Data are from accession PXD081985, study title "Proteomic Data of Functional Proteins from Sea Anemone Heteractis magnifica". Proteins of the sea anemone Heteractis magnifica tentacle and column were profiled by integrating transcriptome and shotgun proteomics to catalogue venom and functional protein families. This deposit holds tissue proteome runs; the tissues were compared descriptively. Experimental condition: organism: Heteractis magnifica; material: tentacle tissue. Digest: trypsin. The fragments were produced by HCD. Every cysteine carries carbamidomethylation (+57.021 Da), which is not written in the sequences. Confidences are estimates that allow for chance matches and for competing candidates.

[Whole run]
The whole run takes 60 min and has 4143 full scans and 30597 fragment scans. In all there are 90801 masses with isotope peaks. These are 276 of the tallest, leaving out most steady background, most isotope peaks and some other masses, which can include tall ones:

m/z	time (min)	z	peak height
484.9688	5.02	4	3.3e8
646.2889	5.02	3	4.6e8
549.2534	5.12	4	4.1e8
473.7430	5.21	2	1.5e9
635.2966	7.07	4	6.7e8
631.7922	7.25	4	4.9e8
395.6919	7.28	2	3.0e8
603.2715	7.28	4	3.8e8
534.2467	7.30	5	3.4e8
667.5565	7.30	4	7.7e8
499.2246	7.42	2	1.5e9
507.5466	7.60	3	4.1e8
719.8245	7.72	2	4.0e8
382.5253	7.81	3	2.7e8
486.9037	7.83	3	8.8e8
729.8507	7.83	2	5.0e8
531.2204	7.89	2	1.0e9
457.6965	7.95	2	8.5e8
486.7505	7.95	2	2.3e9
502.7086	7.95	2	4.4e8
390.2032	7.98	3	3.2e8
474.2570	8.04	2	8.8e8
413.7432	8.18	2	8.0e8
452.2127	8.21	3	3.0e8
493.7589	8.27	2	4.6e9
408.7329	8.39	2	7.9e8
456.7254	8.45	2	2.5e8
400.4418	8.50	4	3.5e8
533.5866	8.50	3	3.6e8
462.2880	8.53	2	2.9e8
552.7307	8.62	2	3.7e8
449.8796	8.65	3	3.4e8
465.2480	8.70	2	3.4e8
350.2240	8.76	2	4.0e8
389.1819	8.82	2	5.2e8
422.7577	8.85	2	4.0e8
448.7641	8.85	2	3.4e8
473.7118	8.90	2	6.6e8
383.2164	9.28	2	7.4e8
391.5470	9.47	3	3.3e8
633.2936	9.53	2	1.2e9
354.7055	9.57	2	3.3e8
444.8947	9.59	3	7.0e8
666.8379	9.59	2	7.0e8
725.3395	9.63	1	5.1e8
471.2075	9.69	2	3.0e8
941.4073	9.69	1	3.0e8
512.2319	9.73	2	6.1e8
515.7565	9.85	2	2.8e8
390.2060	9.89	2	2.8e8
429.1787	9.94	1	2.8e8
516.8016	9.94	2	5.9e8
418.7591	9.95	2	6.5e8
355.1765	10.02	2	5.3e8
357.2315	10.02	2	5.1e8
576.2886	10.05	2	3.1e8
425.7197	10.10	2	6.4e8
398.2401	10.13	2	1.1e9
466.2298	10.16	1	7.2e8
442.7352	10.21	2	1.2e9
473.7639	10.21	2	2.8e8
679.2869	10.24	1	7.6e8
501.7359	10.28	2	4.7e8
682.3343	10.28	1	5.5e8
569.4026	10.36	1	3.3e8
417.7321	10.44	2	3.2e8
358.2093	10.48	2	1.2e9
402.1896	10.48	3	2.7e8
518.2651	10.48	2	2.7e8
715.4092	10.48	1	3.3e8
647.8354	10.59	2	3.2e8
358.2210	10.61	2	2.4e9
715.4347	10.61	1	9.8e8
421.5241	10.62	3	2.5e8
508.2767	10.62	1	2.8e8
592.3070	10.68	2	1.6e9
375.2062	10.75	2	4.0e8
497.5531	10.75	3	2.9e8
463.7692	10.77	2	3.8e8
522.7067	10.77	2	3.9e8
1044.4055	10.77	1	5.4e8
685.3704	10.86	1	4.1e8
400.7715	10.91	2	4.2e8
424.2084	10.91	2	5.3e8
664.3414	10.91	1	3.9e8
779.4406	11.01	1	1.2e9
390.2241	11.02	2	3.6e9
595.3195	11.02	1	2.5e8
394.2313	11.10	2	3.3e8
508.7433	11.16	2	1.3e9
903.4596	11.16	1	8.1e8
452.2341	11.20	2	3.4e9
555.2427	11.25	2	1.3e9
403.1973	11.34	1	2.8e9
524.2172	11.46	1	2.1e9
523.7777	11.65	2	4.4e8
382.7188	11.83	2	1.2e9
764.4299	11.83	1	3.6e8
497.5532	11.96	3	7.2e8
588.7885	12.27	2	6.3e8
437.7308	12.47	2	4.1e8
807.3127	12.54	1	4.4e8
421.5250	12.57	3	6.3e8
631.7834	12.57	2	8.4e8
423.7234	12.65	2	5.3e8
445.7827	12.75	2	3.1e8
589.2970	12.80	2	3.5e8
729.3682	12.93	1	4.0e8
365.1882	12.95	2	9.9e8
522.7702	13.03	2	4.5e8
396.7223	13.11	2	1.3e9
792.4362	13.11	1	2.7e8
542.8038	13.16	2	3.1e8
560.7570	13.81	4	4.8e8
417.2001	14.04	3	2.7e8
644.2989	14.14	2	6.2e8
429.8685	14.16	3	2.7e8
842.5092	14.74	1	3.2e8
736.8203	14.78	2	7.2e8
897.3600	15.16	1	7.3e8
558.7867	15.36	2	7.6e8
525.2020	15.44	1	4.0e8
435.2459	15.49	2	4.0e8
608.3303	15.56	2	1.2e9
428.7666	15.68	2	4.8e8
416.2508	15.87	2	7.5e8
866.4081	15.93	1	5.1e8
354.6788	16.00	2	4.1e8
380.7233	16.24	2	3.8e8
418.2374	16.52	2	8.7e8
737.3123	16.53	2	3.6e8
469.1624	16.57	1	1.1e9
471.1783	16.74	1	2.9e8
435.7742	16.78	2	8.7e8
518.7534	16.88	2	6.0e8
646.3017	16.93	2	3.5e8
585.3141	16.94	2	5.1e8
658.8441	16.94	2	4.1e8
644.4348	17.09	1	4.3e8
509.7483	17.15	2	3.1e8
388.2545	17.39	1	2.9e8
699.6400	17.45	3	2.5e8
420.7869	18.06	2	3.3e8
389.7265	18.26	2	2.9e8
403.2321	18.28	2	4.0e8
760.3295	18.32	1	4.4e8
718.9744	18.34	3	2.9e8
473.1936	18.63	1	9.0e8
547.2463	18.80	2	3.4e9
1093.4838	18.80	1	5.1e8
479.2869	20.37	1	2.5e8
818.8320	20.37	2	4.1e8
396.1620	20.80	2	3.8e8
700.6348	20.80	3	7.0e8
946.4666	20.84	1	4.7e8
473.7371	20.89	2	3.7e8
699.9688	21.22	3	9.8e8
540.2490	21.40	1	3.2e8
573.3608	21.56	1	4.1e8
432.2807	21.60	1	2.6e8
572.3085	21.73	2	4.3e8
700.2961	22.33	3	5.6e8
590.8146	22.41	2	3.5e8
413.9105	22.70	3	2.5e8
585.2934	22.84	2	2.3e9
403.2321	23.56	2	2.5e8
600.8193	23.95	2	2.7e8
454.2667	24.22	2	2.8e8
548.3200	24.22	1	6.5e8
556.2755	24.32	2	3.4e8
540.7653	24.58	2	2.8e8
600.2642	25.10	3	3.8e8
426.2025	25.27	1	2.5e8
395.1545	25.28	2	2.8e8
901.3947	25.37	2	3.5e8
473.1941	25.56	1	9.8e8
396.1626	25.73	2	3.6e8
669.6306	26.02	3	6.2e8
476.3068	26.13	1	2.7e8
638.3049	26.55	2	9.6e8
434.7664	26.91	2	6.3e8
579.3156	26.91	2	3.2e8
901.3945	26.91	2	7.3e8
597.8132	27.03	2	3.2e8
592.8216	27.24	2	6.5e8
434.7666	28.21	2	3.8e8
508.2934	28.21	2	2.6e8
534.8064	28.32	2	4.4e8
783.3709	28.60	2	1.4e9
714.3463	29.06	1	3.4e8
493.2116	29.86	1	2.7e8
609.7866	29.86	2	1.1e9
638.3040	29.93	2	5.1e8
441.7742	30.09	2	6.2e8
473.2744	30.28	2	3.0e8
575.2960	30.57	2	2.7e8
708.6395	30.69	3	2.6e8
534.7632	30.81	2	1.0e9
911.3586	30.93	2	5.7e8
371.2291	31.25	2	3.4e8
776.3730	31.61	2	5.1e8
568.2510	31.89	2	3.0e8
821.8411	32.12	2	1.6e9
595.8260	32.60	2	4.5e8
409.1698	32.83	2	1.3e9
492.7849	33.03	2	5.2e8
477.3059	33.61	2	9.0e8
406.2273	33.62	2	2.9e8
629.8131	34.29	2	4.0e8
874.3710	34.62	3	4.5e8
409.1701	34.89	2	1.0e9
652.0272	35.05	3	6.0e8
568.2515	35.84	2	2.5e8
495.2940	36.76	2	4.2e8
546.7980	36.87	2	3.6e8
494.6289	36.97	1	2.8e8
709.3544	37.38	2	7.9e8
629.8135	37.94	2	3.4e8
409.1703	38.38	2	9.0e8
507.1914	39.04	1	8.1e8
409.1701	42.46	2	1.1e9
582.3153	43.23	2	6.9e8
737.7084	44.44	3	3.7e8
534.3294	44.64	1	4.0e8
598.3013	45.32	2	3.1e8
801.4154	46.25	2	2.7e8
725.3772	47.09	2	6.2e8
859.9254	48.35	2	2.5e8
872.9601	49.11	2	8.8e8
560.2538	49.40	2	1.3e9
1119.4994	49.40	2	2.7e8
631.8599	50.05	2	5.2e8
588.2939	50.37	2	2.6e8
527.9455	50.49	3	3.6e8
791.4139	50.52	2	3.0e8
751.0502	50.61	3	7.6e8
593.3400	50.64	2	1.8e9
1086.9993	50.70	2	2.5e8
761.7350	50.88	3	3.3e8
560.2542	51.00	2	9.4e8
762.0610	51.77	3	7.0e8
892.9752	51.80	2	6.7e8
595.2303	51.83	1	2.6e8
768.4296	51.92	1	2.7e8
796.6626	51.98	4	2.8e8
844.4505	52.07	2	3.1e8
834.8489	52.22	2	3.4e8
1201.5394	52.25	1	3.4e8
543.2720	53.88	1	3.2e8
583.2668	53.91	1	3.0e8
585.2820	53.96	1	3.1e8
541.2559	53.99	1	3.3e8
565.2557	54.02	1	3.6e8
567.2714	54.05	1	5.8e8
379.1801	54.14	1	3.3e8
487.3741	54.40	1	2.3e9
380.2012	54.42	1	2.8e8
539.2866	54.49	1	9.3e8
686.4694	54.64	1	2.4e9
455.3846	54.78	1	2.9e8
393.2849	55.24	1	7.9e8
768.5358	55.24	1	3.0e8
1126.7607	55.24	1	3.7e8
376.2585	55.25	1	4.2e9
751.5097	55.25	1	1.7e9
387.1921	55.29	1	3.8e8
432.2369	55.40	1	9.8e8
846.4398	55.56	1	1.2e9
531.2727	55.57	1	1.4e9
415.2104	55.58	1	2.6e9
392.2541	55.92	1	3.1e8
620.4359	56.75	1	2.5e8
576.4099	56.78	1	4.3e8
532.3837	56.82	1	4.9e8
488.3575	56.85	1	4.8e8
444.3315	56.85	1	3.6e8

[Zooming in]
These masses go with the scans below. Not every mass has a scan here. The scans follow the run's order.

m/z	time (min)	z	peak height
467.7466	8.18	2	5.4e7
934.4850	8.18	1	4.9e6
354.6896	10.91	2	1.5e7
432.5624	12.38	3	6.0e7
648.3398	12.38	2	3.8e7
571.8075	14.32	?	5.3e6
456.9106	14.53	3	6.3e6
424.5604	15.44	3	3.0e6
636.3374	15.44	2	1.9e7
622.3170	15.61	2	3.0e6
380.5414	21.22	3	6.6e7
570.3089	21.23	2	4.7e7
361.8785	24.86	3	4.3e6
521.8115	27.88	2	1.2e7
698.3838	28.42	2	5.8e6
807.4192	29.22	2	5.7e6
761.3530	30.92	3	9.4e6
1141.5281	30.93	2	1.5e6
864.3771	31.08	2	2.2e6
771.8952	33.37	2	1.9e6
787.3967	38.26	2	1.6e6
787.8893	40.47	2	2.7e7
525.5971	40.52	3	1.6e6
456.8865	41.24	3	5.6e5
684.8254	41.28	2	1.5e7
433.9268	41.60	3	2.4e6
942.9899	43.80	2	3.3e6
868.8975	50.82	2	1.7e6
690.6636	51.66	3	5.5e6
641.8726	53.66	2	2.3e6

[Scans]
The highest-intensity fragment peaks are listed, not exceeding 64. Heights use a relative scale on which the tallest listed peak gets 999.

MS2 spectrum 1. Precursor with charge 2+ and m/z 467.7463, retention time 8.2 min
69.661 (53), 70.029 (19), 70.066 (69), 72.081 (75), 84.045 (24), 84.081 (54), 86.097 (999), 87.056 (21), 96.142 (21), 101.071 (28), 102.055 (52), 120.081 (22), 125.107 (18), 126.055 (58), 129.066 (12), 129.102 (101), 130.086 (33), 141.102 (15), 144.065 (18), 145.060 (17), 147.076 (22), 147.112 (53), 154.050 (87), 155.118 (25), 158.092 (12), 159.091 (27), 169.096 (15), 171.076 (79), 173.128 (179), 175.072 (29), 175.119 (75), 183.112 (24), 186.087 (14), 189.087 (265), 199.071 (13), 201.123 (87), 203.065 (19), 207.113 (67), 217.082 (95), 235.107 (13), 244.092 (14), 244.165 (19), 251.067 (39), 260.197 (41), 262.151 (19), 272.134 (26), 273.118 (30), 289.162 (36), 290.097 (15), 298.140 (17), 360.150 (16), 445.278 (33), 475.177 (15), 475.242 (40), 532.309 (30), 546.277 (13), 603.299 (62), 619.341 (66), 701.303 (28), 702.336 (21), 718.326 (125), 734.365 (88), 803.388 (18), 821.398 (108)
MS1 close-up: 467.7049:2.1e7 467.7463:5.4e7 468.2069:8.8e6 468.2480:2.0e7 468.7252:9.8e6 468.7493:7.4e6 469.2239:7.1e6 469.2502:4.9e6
Annotation: [(84.045, "imm. Q-NH3"), (84.081, "imm. K-NH3"), (86.097, "imm. L/I"), (101.071, "imm. Q"), (129.102, "y1-H2O"), (130.086, "y1-NH3"), (145.060, "SG internal"), (147.076, "SS-CO internal"), (147.112, "y1"), (158.092, "GQ-CO internal"), (173.128, "a2"), (175.072, "SS internal"), (183.112, "b2-H2O"), (186.087, "GQ internal"), (201.123, "b2"), (203.065, "SD internal"), (260.197, "y2"), (273.118, "SGQ internal"), (290.097, "SDS internal"), (298.140, "b3-H2O"), (360.150, "SSGQ internal"), (445.278, "y4"), (532.309, "y5"), (619.341, "y6"), (734.365, "y7"), (803.388, "y8-H2O"), (821.398, "y8")]
Leading candidate: LSDSSGQLK
How sure: 99%

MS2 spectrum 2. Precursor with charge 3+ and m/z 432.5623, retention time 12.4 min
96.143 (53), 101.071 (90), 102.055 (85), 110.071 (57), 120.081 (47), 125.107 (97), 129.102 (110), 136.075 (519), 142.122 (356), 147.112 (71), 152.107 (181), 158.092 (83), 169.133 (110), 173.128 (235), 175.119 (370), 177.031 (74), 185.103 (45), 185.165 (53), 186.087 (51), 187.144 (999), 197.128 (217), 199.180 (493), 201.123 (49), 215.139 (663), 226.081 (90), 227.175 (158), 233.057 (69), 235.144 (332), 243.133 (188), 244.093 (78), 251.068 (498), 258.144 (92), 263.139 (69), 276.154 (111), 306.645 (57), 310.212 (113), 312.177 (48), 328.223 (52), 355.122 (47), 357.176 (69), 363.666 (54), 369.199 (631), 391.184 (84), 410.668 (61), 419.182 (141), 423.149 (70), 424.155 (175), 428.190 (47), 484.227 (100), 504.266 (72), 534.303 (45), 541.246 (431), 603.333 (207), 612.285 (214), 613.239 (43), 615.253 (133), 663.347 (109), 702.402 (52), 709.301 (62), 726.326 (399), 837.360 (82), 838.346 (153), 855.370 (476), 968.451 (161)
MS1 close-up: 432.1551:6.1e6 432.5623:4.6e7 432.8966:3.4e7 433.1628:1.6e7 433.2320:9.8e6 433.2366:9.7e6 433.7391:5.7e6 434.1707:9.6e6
Annotation: [(102.055, "imm. E"), (110.071, "imm. H"), (158.092, "y1-NH3"), (175.119, "y1"), (185.103, "y3++"), (186.087, "NA internal"), (187.144, "a2"), (197.128, "b2-H2O"), (199.180, "II-CO internal"), (215.139, "b2"), (226.081, "EN-H2O internal"), (227.175, "II internal"), (243.133, "IE internal"), (244.093, "EN internal"), (306.645, "y6++"), (310.212, "b3-H2O"), (312.177, "y2"), (328.223, "b3"), (357.176, "IEN internal"), (363.666, "y7++"), (369.199, "y3"), (419.182, "y8-H2O++"), (428.190, "y8++"), (484.227, "y4"), (541.246, "y5"), (612.285, "y6"), (709.301, "y7-NH3"), (726.326, "y7"), (837.360, "y8-H2O"), (838.346, "y8-NH3"), (855.370, "y8"), (968.451, "y9")]
Leading candidate: LTIIENAGDGHR
How sure: 99%

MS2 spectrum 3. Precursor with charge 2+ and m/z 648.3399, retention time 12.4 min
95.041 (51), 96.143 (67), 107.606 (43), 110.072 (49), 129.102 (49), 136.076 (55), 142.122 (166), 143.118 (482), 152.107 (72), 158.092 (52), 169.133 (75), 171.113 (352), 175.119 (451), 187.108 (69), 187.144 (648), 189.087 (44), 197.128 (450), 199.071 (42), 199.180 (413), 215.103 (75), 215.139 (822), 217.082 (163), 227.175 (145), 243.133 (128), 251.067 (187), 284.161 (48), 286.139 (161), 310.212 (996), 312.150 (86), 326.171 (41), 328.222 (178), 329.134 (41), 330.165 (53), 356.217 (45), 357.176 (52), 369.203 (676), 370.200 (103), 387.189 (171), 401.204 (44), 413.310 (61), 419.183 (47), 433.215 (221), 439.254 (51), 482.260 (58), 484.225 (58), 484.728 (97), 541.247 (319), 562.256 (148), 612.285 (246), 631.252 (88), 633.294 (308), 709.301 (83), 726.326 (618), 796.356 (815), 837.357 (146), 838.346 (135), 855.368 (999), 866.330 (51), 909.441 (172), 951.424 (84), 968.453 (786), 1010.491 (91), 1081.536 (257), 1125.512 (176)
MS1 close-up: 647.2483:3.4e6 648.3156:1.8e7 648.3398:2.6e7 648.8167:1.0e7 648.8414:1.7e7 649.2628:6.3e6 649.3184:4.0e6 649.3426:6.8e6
Same neutral mass as scan 2, at another charge and at about the same time. Recurring here: scan 2's y1, y3, y4, y5, y6, y7, y8 and y9.
Annotation: [(110.072, "imm. H"), (158.092, "y1-NH3"), (175.119, "y1"), (187.144, "a2"), (197.128, "b2-H2O"), (199.180, "II-CO internal"), (215.139, "b2"), (227.175, "II internal"), (243.133, "IE internal"), (310.212, "b3-H2O"), (328.222, "b3"), (356.217, "IIE internal"), (357.176, "IEN internal"), (369.203, "y3"), (419.183, "y8-H2O++"), (484.225, "y4"), (484.728, "y9++"), (541.247, "y5"), (612.285, "y6"), (709.301, "y7-NH3"), (726.326, "y7"), (837.357, "y8-H2O"), (838.346, "y8-NH3"), (855.368, "y8"), (951.424, "y9-NH3"), (968.453, "y9"), (1081.536, "y10")]
Leading candidate: LTIIENAGDGHR
How sure: 99%

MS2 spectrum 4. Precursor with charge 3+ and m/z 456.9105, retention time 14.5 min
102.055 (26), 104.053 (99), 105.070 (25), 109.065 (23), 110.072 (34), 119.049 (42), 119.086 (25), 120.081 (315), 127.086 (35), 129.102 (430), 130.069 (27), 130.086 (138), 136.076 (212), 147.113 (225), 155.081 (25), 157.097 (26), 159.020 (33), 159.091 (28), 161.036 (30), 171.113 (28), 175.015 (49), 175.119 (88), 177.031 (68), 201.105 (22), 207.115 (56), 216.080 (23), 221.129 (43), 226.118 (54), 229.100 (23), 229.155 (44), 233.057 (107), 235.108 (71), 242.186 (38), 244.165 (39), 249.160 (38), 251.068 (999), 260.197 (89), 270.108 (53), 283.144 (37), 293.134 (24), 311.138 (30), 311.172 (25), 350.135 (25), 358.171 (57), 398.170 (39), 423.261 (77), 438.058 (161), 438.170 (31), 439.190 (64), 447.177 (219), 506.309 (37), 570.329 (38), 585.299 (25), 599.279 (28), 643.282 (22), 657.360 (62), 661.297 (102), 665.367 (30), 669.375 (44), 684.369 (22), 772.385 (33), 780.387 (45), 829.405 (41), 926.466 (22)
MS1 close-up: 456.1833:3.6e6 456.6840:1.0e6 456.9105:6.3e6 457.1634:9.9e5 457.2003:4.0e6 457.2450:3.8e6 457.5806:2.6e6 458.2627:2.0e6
Annotation: [(120.081, "imm. F"), (129.102, "y1-H2O"), (130.086, "y1-NH3"), (136.076, "imm. Y"), (147.113, "y1"), (242.186, "b2"), (260.197, "y2"), (270.108, "PGD internal"), (350.135, "DSF internal"), (398.170, "SFY internal"), (423.261, "y3"), (570.329, "y4"), (657.360, "y5"), (772.385, "y6"), (829.405, "y7"), (926.466, "y8")]
Leading candidate: IKNSPGDSFYIK
How sure: 99%

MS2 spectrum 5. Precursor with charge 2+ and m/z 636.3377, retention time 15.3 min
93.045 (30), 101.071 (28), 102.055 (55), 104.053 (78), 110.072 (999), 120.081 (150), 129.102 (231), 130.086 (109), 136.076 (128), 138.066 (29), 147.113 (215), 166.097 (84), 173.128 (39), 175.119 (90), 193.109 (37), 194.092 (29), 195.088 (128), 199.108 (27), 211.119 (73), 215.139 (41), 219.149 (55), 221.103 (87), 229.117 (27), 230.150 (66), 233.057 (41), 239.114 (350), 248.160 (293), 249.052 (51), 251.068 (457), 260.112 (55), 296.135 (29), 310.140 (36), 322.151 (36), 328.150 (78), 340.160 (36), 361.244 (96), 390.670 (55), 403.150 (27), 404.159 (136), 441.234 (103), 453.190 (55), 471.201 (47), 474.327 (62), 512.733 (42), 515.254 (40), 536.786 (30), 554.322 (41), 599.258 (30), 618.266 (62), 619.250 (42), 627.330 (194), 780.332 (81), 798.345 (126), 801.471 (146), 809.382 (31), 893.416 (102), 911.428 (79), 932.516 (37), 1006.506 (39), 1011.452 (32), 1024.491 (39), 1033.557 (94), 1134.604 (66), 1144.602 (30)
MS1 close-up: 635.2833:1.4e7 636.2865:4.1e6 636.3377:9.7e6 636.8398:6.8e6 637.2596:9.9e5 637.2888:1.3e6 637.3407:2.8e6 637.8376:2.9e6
Annotation: [(102.055, "imm. E"), (104.053, "imm. M"), (110.072, "imm. H"), (129.102, "y1-H2O"), (130.086, "y1-NH3"), (147.113, "y1"), (199.108, "PT internal"), (211.119, "a2"), (215.139, "IT internal"), (221.103, "b2-H2O"), (230.150, "y2-H2O"), (239.114, "b2"), (248.160, "y2"), (310.140, "PTE-H2O internal"), (322.151, "b3-H2O"), (328.150, "PTE internal"), (340.160, "b3"), (361.244, "y3"), (390.670, "b7-H2O++"), (441.234, "PTEI internal"), (453.190, "b4-H2O"), (471.201, "b4"), (474.327, "y4"), (627.330, "precursor-H2O++"), (780.332, "b7-H2O"), (798.345, "b7"), (801.471, "y7"), (893.416, "b8-H2O"), (911.428, "b8"), (932.516, "y8"), (1006.506, "b9-H2O"), (1033.557, "y9"), (1134.604, "y10")]
Leading candidate: HTTMPTEIITK
How sure: 99%

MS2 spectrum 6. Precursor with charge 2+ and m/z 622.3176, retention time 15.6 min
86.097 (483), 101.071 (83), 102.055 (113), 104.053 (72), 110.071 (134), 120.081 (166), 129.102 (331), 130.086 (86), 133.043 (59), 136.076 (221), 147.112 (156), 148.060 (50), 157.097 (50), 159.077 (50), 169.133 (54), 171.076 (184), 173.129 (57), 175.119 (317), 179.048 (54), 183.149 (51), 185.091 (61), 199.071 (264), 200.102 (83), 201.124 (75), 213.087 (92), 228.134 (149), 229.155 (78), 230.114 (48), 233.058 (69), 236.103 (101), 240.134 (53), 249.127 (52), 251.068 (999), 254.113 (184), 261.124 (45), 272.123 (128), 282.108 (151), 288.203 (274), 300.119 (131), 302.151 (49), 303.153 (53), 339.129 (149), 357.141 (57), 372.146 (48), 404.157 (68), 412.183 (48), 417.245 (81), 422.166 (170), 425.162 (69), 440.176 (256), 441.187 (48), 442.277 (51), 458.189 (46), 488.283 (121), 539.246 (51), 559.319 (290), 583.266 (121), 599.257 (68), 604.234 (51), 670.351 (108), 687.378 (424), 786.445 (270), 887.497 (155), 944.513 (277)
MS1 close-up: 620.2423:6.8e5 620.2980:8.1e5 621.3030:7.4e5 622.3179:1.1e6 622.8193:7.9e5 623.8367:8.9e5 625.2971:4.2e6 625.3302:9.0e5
Annotation: [(86.097, "imm. L/I"), (101.071, "imm. Q"), (102.055, "imm. E"), (159.077, "GT internal"), (171.076, "a2"), (173.129, "TV-CO internal"), (175.119, "y1"), (199.071, "b2"), (200.102, "QA internal"), (201.124, "TV internal"), (228.134, "VQ internal"), (272.123, "a3"), (282.108, "b3-H2O"), (288.203, "y2"), (300.119, "b3"), (339.129, "b4-H2O"), (357.141, "b4"), (417.245, "y3"), (440.176, "b5-H2O"), (458.189, "b5"), (488.283, "y4"), (539.246, "b6-H2O"), (559.319, "y5"), (670.351, "y6-NH3"), (687.378, "y6"), (786.445, "y7"), (887.497, "y8"), (944.513, "y9")]
Leading candidate: [Delta:H(2)C(2)]-DGTGTVQAAELR
How sure: 85%

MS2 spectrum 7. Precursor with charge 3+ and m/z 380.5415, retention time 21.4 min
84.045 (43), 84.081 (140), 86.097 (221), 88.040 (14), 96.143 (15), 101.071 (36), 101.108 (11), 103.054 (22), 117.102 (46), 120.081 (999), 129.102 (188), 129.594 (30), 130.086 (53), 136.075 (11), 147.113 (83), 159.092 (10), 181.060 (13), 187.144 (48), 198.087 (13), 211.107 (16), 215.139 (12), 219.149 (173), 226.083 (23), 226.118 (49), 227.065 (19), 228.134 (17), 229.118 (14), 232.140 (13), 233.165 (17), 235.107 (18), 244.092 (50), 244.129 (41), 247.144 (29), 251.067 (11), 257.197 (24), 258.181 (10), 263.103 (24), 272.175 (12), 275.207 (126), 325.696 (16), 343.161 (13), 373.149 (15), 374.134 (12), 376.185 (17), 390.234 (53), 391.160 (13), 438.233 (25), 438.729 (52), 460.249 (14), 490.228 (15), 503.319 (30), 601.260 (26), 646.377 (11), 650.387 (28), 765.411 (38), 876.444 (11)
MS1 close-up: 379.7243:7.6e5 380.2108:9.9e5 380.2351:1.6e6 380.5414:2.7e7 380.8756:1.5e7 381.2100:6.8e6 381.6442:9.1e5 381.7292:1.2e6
Annotation: [(84.045, "imm. Q-NH3"), (84.081, "imm. K-NH3"), (86.097, "imm. L/I"), (88.040, "imm. D"), (101.071, "imm. Q"), (101.108, "imm. K"), (120.081, "imm. F"), (129.102, "y1-H2O"), (129.594, "y2-NH3++"), (130.086, "y1-NH3"), (147.113, "y1"), (219.149, "a2"), (228.134, "VQ internal"), (229.118, "LD internal"), (235.107, "DF-CO internal"), (244.092, "QD internal"), (244.129, "DK internal"), (247.144, "b2"), (257.197, "y2-H2O"), (258.181, "y2-NH3"), (263.103, "DF internal"), (275.207, "y2"), (325.696, "y5++"), (343.161, "VQD internal"), (376.185, "DFL internal"), (390.234, "y3"), (391.160, "QDF internal"), (438.233, "y7-H2O++"), (438.729, "y7-NH3++"), (490.228, "b4"), (503.319, "y4"), (650.387, "y5"), (765.411, "y6"), (876.444, "y7-NH3")]
Leading candidate: FVQDFLDKK
How sure: 99%

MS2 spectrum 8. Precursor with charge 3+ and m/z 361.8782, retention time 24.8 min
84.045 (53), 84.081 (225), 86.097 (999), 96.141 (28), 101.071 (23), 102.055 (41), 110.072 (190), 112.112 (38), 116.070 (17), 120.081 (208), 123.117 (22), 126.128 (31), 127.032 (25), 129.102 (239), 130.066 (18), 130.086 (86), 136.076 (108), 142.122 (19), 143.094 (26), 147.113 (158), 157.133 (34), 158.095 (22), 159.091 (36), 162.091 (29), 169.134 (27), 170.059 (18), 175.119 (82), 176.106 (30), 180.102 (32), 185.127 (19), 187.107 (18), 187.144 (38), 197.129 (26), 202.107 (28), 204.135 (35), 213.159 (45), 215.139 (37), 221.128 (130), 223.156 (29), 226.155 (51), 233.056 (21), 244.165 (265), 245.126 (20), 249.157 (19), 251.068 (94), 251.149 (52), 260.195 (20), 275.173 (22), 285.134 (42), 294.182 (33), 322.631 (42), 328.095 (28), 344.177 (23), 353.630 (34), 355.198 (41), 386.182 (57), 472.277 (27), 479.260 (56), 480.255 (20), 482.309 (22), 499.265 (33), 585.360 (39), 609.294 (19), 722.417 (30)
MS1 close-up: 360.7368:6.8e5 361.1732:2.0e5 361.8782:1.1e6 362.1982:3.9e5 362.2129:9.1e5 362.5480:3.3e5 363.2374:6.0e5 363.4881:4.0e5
Annotation: [(84.045, "imm. E-H2O"), (84.081, "imm. K-NH3"), (86.097, "imm. L/I"), (102.055, "imm. E"), (110.072, "imm. H"), (120.081, "imm. F"), (129.102, "y1-H2O"), (130.086, "y1-NH3"), (147.113, "y1"), (187.107, "y3++"), (187.144, "a2"), (197.129, "b2-H2O"), (213.159, "LV internal"), (215.139, "b2"), (223.156, "HL-CO internal"), (226.155, "y2-H2O"), (244.165, "y2"), (251.149, "HL internal"), (285.134, "FH internal"), (355.198, "y3-H2O"), (386.182, "TFH internal"), (472.277, "y4"), (479.260, "HLVE internal"), (499.265, "b4"), (585.360, "y5"), (722.417, "y6")]
Leading candidate: ITFHLVEPK
How sure: 98%

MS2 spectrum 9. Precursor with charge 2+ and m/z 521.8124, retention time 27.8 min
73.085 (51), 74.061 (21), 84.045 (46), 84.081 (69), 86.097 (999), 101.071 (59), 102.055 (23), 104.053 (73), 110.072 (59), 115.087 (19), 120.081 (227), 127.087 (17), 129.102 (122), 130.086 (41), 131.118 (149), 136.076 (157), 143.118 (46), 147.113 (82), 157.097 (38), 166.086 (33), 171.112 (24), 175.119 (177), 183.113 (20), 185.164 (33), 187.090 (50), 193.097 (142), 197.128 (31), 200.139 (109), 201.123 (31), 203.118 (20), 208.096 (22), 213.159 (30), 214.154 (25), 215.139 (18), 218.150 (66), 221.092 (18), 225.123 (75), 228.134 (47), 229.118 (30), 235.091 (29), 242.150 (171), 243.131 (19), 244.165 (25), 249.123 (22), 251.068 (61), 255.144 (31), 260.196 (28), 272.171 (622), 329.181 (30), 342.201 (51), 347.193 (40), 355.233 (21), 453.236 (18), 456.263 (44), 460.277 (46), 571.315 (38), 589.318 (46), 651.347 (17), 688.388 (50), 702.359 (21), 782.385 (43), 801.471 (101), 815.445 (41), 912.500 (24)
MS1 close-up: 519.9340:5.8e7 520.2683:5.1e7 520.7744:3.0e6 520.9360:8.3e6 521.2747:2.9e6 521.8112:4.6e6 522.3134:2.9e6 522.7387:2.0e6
Annotation: [(84.045, "imm. E-H2O"), (84.081, "imm. K-NH3"), (86.097, "imm. L/I"), (101.071, "imm. Q"), (102.055, "imm. E"), (129.102, "y1-H2O"), (130.086, "y1-NH3"), (147.113, "y1"), (200.139, "y2-H2O"), (201.123, "y2-NH3"), (214.154, "a2"), (218.150, "y2"), (225.123, "b2-NH3"), (242.150, "b2"), (329.181, "y3-H2O"), (342.201, "LVE internal"), (347.193, "y3"), (355.233, "b3"), (456.263, "y8-H2O++"), (460.277, "y4"), (589.318, "y5"), (688.388, "y6"), (801.471, "y7"), (912.500, "y8-NH3")]
Leading candidate: IQLVEIEAK
How sure: 98%

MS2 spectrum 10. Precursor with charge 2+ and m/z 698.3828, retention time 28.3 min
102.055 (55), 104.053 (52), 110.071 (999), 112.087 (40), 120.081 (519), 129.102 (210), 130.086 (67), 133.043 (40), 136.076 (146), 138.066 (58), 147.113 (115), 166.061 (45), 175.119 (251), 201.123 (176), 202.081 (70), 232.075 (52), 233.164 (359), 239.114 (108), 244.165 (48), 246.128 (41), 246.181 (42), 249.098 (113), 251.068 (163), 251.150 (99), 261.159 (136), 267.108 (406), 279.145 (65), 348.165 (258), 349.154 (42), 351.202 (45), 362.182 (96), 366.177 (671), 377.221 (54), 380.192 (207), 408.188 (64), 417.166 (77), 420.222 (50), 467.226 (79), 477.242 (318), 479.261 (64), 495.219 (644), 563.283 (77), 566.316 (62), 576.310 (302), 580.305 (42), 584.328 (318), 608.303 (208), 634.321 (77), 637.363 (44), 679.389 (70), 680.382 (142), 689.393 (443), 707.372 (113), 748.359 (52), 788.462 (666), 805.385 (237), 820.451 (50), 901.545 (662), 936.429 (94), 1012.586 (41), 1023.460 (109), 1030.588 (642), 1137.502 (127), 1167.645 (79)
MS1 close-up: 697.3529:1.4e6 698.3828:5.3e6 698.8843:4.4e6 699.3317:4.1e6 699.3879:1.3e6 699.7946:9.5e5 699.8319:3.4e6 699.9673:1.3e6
Annotation: none
Leading candidate: none found

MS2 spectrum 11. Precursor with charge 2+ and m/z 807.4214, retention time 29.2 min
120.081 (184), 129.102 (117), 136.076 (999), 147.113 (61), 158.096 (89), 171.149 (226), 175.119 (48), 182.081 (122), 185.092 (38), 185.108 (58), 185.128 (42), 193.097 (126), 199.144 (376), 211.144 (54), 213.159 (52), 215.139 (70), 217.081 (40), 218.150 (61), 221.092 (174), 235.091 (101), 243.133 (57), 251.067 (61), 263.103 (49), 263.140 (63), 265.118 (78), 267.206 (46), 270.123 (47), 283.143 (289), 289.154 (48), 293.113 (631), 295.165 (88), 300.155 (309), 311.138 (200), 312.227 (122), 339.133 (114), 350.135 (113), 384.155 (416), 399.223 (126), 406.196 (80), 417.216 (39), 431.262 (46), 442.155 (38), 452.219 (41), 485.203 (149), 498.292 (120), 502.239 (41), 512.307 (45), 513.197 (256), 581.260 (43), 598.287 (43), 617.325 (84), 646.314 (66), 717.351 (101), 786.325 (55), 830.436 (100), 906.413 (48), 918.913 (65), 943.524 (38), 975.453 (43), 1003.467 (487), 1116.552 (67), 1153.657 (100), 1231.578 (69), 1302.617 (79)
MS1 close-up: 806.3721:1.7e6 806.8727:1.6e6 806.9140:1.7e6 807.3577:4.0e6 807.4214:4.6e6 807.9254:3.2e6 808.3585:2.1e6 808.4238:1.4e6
Annotation: [(129.102, "y1-H2O"), (147.113, "y1"), (217.081, "a2"), (442.155, "b4-H2O"), (646.314, "y8"), (717.351, "y9"), (830.436, "y10"), (943.524, "y11"), (1153.657, "y13")]
Leading candidate: EDNTPLIIAGGGGGVDK isolated at M+1
How sure: 60%

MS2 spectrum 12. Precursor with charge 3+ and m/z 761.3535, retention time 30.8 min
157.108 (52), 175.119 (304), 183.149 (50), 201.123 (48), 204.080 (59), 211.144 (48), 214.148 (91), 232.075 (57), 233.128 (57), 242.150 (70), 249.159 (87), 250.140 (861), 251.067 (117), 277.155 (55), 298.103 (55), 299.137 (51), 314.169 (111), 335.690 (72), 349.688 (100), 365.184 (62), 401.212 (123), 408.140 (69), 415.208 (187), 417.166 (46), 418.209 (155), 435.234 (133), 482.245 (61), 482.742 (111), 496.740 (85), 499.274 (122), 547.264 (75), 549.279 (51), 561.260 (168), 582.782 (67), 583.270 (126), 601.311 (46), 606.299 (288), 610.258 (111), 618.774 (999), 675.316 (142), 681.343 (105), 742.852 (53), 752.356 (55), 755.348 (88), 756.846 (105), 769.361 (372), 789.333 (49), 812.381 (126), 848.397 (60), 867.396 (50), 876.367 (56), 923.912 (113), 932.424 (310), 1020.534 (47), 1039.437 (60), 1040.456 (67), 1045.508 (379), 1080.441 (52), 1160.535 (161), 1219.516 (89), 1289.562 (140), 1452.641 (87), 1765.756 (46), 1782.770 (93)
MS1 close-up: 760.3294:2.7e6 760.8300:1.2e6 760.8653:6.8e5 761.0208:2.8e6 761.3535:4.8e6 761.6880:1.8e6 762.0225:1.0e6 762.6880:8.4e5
Annotation: [(157.108, "b2++"), (175.119, "y1"), (249.159, "LY-CO internal"), (250.140, "b4++"), (277.155, "LY internal"), (314.169, "b5++"), (349.688, "b6++"), (408.140, "YED internal"), (415.208, "b7++"), (418.209, "y3-NH3"), (435.234, "y3"), (482.245, "b4-NH3"), (496.740, "b8++"), (499.274, "b4"), (549.279, "y4"), (561.260, "b9++"), (606.299, "y5"), (610.258, "b10-NH3++"), (618.774, "b10++"), (675.316, "b11++"), (681.343, "b6-NH3"), (755.348, "precursor-NH3+++"), (756.846, "b12++"), (769.361, "y6"), (812.381, "b7-NH3"), (923.912, "b15++"), (932.424, "y7"), (1045.508, "y8"), (1160.535, "y9"), (1219.516, "b10-NH3"), (1452.641, "y11"), (1765.756, "y14-NH3"), (1782.770, "y14")]
Leading candidate: RRADQAMYEDLYYGNPYR isolated at M+1
How sure: 99%

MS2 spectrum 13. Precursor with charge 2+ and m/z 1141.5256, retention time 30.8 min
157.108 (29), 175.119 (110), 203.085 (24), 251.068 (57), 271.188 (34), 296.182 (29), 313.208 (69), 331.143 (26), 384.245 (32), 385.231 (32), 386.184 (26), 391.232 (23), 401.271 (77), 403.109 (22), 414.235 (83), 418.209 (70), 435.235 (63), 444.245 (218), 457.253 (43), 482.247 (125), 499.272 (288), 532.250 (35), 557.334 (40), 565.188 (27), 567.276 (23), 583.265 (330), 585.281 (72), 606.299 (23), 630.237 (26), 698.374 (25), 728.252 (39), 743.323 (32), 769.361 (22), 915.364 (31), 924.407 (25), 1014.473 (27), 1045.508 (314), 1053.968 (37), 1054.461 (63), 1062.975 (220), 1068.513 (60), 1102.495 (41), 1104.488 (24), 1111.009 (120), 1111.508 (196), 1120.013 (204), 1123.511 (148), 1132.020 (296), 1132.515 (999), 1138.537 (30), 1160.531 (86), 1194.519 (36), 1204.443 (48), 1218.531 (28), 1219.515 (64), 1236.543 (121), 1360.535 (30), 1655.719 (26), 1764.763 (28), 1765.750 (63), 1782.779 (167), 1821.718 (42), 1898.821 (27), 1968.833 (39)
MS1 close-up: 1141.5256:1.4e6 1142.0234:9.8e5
Annotation: [(157.108, "y1-H2O"), (175.119, "y1"), (203.085, "AM internal"), (296.182, "b2-NH3"), (313.208, "b2"), (331.143, "QAM internal"), (384.245, "b3"), (418.209, "y3-NH3"), (435.235, "y3"), (482.247, "b4-NH3"), (499.272, "b4"), (532.250, "y4-NH3"), (606.299, "y5"), (698.374, "b6"), (769.361, "y6"), (1045.508, "y8"), (1053.968, "b17++"), (1054.461, "y17-NH3++"), (1062.975, "y17++"), (1104.488, "b9-NH3"), (1132.020, "precursor-H2O++"), (1132.515, "precursor-NH3++"), (1160.531, "y9"), (1218.531, "b10-H2O"), (1219.515, "b10-NH3"), (1236.543, "b10"), (1764.763, "y14-H2O"), (1765.750, "y14-NH3"), (1782.779, "y14"), (1968.833, "y16")]
Leading candidate: RRADQAMYEDLYYGNPYR isolated at M+1
How sure: 99%

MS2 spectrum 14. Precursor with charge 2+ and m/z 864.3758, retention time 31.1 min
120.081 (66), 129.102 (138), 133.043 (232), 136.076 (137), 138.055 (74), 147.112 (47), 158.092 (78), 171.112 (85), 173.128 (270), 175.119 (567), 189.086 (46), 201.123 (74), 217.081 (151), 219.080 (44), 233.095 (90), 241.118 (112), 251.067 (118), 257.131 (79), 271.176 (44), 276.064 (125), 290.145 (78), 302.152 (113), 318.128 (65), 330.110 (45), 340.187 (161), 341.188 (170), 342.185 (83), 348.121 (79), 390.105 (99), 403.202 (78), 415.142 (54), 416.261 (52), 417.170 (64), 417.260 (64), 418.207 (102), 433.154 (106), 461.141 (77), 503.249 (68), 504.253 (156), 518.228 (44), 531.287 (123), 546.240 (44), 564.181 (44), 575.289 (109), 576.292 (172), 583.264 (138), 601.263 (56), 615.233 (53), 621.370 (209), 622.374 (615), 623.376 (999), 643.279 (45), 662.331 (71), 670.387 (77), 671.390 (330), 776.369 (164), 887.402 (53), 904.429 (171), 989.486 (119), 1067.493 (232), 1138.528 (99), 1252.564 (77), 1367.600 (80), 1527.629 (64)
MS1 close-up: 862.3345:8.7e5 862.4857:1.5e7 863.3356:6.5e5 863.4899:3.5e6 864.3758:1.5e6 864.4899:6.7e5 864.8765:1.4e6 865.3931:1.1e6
Annotation: [(133.043, "imm. C(cam)"), (136.076, "imm. Y"), (158.092, "y1-NH3"), (173.128, "a2"), (175.119, "y1"), (201.123, "b2"), (290.145, "y2"), (390.105, "CDN internal"), (418.207, "y3"), (461.141, "CDNA internal"), (531.287, "y4"), (662.331, "y5"), (776.369, "y6"), (887.402, "y7-NH3"), (904.429, "y7"), (1067.493, "y8"), (1138.528, "y9"), (1252.564, "y10"), (1367.600, "y11"), (1527.629, "y12")]
Leading candidate: SICDNAYQNMLQDR
How sure: 99%

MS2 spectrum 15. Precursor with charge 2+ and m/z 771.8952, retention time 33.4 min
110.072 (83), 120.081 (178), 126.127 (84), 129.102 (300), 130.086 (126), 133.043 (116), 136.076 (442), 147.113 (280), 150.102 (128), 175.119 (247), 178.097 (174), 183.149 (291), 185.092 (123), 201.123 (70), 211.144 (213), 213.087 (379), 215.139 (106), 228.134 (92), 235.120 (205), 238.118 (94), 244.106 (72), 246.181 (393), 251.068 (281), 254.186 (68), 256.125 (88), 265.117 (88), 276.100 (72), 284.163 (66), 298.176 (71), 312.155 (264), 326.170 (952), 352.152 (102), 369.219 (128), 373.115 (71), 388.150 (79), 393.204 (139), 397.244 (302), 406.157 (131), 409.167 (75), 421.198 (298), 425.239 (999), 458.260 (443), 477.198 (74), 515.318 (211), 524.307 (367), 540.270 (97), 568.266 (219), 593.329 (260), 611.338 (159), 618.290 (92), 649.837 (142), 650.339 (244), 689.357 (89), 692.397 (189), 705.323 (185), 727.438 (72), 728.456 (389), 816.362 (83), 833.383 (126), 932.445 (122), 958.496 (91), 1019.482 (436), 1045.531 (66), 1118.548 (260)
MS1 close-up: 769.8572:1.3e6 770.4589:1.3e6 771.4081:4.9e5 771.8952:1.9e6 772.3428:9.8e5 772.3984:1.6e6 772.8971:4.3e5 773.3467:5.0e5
Annotation: [(129.102, "y1-H2O"), (130.086, "y1-NH3"), (133.043, "imm. C(cam)"), (147.113, "y1"), (246.181, "y2"), (284.163, "a3"), (312.155, "b3"), (373.115, "CPD internal"), (397.244, "a4"), (425.239, "b4"), (458.260, "y4"), (524.307, "b5"), (593.329, "b6-H2O"), (611.338, "b6"), (618.290, "y5"), (692.397, "b7-H2O"), (705.323, "y6"), (816.362, "y7-NH3"), (833.383, "y7"), (932.445, "y8"), (1019.482, "y9"), (1118.548, "y10")]
Leading candidate: [Delta:H(2)C(2)]-LGDIVSVQSCPDVK
How sure: 90%

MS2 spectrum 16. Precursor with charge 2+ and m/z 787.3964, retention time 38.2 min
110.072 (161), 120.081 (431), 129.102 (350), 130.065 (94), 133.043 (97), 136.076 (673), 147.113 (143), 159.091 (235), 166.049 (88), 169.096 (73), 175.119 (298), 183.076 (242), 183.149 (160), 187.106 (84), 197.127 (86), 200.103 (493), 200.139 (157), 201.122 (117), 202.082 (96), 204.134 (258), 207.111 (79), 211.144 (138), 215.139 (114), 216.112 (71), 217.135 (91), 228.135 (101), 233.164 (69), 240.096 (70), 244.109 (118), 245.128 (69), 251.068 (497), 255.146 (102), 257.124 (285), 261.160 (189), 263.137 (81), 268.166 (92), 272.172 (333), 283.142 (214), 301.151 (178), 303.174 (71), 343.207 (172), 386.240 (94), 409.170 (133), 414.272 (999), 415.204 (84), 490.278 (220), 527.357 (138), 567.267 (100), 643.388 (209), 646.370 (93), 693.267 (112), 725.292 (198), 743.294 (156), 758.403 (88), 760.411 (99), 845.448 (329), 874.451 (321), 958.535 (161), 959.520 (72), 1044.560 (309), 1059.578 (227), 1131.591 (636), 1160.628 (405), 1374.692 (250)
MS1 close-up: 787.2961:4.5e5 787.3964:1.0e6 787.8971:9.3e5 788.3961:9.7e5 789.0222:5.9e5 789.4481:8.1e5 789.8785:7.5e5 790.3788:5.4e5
Annotation: [(120.081, "imm. F"), (159.091, "imm. W"), (175.119, "y1"), (183.076, "b2-NH3"), (200.103, "b2"), (240.096, "b3-NH3"), (255.146, "y2-NH3"), (257.124, "b3"), (272.172, "y2"), (343.207, "y3"), (490.278, "y4"), (646.370, "y6"), (760.411, "y7"), (874.451, "y8"), (1044.560, "y10"), (1131.591, "y11"), (1374.692, "y13")]
Leading candidate: AQGWSGINNGVFAPR
How sure: 99%

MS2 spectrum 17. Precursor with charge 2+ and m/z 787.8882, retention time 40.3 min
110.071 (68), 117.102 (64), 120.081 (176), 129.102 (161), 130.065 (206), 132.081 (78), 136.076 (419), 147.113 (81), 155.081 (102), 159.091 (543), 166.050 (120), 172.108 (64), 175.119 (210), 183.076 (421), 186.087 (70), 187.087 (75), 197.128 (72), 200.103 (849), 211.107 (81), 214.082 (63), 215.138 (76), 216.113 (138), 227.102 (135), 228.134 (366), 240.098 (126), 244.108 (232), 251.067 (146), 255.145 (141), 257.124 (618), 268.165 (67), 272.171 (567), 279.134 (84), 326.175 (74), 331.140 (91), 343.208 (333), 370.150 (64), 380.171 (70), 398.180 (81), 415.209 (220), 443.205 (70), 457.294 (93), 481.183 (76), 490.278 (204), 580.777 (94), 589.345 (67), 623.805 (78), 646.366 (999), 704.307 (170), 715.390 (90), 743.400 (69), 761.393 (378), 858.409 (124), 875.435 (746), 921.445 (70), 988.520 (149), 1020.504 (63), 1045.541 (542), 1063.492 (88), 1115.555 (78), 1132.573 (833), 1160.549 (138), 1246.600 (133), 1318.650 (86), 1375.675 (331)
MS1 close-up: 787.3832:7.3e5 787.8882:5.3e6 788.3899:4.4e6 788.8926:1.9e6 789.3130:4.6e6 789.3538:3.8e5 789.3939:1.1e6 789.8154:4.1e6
Relative to scan 16, the neutral mass is about 0.98 Da heavier. The peaks in common include that scan's b2, b3, y1, y2, y3, y4 and y6. Moved by the same mass: that scan's y7 to 761.393, y8 to 875.435, y10 to 1045.541, y11 to 1132.573, y13 to 1375.675.
Annotation: [(120.081, "imm. F"), (159.091, "imm. W"), (172.108, "a2"), (175.119, "y1"), (183.076, "b2-NH3"), (186.087, "QG internal"), (200.103, "b2"), (216.113, "GW-CO internal"), (228.134, "IN internal"), (240.098, "b3-NH3"), (244.108, "GW internal"), (255.145, "y2-NH3"), (257.124, "b3"), (272.171, "y2"), (331.140, "GWS internal"), (343.208, "y3"), (415.209, "a4"), (443.205, "b4"), (490.278, "y4"), (589.345, "y5"), (646.366, "y6"), (761.393, "y7"), (858.409, "y8-NH3"), (875.435, "y8"), (988.520, "y9"), (1045.541, "y10"), (1115.555, "y11-NH3"), (1132.573, "y11"), (1318.650, "y12"), (1375.675, "y13")]
Leading candidate: AQGWSGINN[Deamidated]GVFAPR
How sure: 99%

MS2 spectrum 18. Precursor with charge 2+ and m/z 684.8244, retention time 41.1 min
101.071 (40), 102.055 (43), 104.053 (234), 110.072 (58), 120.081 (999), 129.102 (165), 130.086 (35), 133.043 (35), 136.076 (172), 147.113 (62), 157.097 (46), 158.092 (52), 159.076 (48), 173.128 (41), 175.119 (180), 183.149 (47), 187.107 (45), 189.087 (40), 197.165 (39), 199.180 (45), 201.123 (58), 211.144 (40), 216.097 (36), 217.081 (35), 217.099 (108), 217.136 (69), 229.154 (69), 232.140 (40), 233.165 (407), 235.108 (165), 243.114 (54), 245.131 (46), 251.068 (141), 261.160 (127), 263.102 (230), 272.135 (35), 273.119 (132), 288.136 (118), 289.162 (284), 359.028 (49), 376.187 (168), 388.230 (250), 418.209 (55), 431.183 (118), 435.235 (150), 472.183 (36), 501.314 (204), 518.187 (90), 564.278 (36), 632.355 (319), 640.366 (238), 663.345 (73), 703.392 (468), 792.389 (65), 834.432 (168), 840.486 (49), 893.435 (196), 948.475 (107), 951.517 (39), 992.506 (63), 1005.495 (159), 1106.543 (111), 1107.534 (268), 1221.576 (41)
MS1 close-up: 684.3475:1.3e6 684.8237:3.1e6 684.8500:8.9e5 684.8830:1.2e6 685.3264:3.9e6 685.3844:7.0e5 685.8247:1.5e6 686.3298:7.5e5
Annotation: [(104.053, "imm. M"), (120.081, "imm. F"), (129.102, "VG-CO internal"), (157.097, "VG internal"), (158.092, "y1-NH3"), (159.076, "TG internal"), (175.119, "y1"), (189.087, "DT-CO internal"), (217.081, "DT internal"), (217.136, "MI-CO internal"), (232.140, "y2"), (235.108, "a2"), (245.131, "MI internal"), (263.102, "b2"), (272.135, "y3-NH3"), (273.119, "TGN internal"), (289.162, "y3"), (388.230, "y4"), (501.314, "y5"), (518.187, "b5-NH3"), (632.355, "y6"), (703.392, "y7"), (834.432, "y8"), (948.475, "y9"), (1005.495, "y10"), (1106.543, "y11"), (1221.576, "y12")]
Leading candidate: FDTGNMAMIVGGR
How sure: 99%

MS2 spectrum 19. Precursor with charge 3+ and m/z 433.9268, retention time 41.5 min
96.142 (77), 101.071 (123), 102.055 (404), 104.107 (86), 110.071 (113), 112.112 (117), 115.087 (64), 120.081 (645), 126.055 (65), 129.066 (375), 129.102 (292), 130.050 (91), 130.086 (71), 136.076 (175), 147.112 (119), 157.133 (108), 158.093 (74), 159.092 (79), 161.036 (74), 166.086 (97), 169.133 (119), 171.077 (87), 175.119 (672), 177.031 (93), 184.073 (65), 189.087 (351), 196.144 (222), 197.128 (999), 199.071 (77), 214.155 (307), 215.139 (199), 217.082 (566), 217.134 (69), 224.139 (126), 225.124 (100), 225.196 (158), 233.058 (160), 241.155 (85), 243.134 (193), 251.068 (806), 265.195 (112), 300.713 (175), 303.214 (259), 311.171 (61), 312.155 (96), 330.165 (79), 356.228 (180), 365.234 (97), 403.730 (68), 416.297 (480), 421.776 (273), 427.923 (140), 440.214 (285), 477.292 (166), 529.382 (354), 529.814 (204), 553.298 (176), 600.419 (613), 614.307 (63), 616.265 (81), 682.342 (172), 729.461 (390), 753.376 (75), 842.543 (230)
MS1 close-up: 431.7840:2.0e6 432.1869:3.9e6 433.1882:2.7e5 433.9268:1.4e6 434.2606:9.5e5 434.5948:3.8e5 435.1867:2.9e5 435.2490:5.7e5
Annotation: [(101.071, "a1"), (102.055, "imm. E"), (158.093, "y1-NH3"), (175.119, "y1"), (189.087, "SE-CO internal"), (199.071, "SE-H2O internal"), (214.155, "a2"), (215.139, "EL-CO internal"), (217.082, "SE internal"), (224.139, "b2-H2O"), (225.124, "b2-NH3"), (243.134, "EL internal"), (265.195, "y4++"), (300.713, "y5++"), (303.214, "y2"), (311.171, "b3-H2O"), (312.155, "b3-NH3"), (330.165, "ISE internal"), (356.228, "y6-H2O++"), (365.234, "y6++"), (416.297, "y3"), (421.776, "y7++"), (427.923, "precursor-H2O+++"), (440.214, "b4-H2O"), (477.292, "y8-H2O++"), (529.382, "y4"), (529.814, "y9++"), (553.298, "b5-H2O"), (600.419, "y5"), (682.342, "b6-H2O"), (729.461, "y6"), (753.376, "b7-H2O"), (842.543, "y7")]
Leading candidate: QISELEALLKR
How sure: 99%

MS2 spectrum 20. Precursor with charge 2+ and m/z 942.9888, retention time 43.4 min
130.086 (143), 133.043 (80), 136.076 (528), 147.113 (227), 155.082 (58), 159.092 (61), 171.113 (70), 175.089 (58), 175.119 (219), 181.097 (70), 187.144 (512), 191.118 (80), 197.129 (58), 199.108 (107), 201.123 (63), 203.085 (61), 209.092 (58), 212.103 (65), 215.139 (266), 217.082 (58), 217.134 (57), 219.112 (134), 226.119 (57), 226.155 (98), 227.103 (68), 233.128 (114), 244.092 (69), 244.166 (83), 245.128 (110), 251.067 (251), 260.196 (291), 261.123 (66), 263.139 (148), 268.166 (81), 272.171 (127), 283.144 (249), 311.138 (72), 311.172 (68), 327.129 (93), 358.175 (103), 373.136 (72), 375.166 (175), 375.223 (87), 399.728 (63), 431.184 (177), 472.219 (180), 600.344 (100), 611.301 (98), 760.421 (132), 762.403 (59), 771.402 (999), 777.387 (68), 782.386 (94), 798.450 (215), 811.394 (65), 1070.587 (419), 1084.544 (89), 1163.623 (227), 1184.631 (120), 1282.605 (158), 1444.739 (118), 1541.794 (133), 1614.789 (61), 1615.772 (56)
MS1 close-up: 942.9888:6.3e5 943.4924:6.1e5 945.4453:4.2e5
Annotation: [(130.086, "y1-NH3"), (136.076, "imm. Y"), (147.113, "y1"), (187.144, "a2"), (197.129, "b2-H2O"), (199.108, "EP-CO internal"), (209.092, "EP-H2O internal"), (212.103, "NP internal"), (215.139, "b2"), (227.103, "EP internal"), (233.128, "PY-CO internal"), (260.196, "y2"), (261.123, "PY internal"), (311.172, "PNV internal"), (358.175, "PPY internal"), (375.166, "PYN internal"), (375.223, "y3"), (472.219, "PPYN internal"), (760.421, "y7"), (762.403, "y14-H2O++"), (771.402, "y14++"), (1070.587, "y10"), (1184.631, "y11"), (1444.739, "y13"), (1541.794, "y14")]
Leading candidate: TIEPPYNPNVSGQLDLK
How sure: 99%

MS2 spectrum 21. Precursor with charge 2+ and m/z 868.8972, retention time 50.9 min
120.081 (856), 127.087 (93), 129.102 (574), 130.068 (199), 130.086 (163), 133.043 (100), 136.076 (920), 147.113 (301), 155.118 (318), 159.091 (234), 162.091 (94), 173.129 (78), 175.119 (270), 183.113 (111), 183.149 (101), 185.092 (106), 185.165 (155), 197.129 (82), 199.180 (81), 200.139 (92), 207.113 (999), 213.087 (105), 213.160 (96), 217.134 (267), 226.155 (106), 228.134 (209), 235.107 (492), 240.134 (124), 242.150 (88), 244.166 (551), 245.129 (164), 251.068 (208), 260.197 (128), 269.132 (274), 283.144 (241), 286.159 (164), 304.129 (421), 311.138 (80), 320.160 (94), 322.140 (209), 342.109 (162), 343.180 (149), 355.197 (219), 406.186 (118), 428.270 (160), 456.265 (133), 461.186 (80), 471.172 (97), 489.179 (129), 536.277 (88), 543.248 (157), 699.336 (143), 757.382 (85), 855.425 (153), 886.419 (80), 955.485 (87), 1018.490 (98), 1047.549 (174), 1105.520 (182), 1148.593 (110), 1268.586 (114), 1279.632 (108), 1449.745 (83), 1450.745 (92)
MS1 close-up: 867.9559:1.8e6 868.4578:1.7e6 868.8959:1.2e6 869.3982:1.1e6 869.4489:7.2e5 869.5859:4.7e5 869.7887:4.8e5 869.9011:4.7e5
Annotation: none
Leading candidate: unknown

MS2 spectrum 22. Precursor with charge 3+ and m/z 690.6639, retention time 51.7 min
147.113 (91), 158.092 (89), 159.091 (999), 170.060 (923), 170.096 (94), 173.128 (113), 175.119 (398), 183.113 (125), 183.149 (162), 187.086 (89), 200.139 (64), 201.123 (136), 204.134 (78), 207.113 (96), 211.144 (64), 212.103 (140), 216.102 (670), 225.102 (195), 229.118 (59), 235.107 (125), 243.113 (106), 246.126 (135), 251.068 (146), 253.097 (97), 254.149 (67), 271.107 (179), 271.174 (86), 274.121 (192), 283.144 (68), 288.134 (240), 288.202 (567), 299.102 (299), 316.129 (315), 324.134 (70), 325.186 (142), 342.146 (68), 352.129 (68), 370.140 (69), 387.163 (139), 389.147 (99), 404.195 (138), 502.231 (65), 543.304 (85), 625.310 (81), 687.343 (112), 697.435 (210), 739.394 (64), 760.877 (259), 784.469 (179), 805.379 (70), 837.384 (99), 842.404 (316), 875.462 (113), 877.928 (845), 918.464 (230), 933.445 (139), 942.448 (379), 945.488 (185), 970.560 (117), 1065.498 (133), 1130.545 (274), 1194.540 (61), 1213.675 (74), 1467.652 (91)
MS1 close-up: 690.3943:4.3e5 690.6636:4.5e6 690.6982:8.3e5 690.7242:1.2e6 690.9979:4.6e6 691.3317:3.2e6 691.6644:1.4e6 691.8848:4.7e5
Annotation: [(158.092, "y1-NH3"), (159.091, "imm. W"), (175.119, "y1"), (201.123, "DI-CO internal"), (207.113, "AY-CO internal"), (229.118, "DI internal"), (235.107, "AY internal"), (271.174, "y2-NH3"), (288.134, "a2"), (288.202, "y2"), (316.129, "b2"), (387.163, "b3"), (389.147, "DSW internal"), (502.231, "IDSW internal"), (687.343, "y11++"), (760.877, "y12++"), (805.379, "y6"), (842.404, "y13++"), (877.928, "y14++"), (918.464, "y7"), (933.445, "y15-H2O++"), (942.448, "y15++"), (1130.545, "y9"), (1467.652, "b12")]
Leading candidate: WEAYFSRPDIDSWELR
How sure: 99%

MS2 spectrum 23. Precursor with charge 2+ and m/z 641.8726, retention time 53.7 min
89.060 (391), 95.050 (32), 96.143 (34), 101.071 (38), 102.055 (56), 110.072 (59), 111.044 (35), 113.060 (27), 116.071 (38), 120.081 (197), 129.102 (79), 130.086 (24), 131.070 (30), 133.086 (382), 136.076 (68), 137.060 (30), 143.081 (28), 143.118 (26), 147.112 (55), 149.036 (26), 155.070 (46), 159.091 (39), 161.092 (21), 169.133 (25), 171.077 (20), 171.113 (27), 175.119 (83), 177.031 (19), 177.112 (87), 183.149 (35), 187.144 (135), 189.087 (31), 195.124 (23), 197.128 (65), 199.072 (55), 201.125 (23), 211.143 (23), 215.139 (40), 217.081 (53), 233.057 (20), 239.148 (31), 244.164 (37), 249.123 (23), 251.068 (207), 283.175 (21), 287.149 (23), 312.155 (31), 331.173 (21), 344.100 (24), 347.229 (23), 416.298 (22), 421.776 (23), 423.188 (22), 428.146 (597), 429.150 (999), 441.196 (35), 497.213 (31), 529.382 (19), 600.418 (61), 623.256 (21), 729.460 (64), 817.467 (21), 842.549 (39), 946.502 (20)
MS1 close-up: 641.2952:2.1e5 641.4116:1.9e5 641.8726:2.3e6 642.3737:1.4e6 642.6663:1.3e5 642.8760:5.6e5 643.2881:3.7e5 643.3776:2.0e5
Compared with scan 19, this peptide measures about 17.03 Da lighter. Recurring here: that scan's y1, y3, y4, y5, y6, y7 and y7++.
Annotation: [(101.071, "imm. Q"), (102.055, "imm. E"), (175.119, "y1"), (197.128, "a2"), (312.155, "b3"), (416.298, "y3"), (421.776, "y7++"), (423.188, "b4-H2O"), (441.196, "b4"), (529.382, "y4"), (600.418, "y5"), (729.460, "y6"), (842.549, "y7")]
Leading candidate: [Gln->pyro-Glu]-QISELEALLKR
How sure: 90%

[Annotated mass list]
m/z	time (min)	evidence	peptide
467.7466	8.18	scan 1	LSDSSGQLK
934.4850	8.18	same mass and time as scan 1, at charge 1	LSDSSGQLK
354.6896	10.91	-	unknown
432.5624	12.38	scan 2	LTIIENAGDGHR
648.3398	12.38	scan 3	LTIIENAGDGHR
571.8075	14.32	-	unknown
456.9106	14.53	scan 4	IKNSPGDSFYIK
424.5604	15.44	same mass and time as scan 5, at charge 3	HTTMPTEIITK
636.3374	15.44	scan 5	HTTMPTEIITK
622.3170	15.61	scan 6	[Delta:H(2)C(2)]-DGTGTVQAAELR
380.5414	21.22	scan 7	FVQDFLDKK
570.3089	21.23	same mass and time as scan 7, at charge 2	FVQDFLDKK
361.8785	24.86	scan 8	ITFHLVEPK
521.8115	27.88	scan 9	IQLVEIEAK
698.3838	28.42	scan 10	unknown
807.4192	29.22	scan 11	EDNTPLIIAGGGGGVDK isolated at M+1 (uncertain)
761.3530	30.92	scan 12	RRADQAMYEDLYYGNPYR isolated at M+1
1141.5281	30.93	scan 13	RRADQAMYEDLYYGNPYR isolated at M+1
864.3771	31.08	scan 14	SICDNAYQNMLQDR
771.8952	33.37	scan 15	[Delta:H(2)C(2)]-LGDIVSVQSCPDVK
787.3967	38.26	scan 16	AQGWSGINNGVFAPR
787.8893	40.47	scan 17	AQGWSGINN[Deamidated]GVFAPR
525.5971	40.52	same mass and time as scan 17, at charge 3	AQGWSGINN[Deamidated]GVFAPR
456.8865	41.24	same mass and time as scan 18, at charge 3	FDTGNMAMIVGGR
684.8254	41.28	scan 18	FDTGNMAMIVGGR
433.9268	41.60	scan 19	QISELEALLKR
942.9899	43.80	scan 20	TIEPPYNPNVSGQLDLK
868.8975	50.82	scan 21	unknown
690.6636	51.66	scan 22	WEAYFSRPDIDSWELR
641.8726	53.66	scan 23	[Gln->pyro-Glu]-QISELEALLKR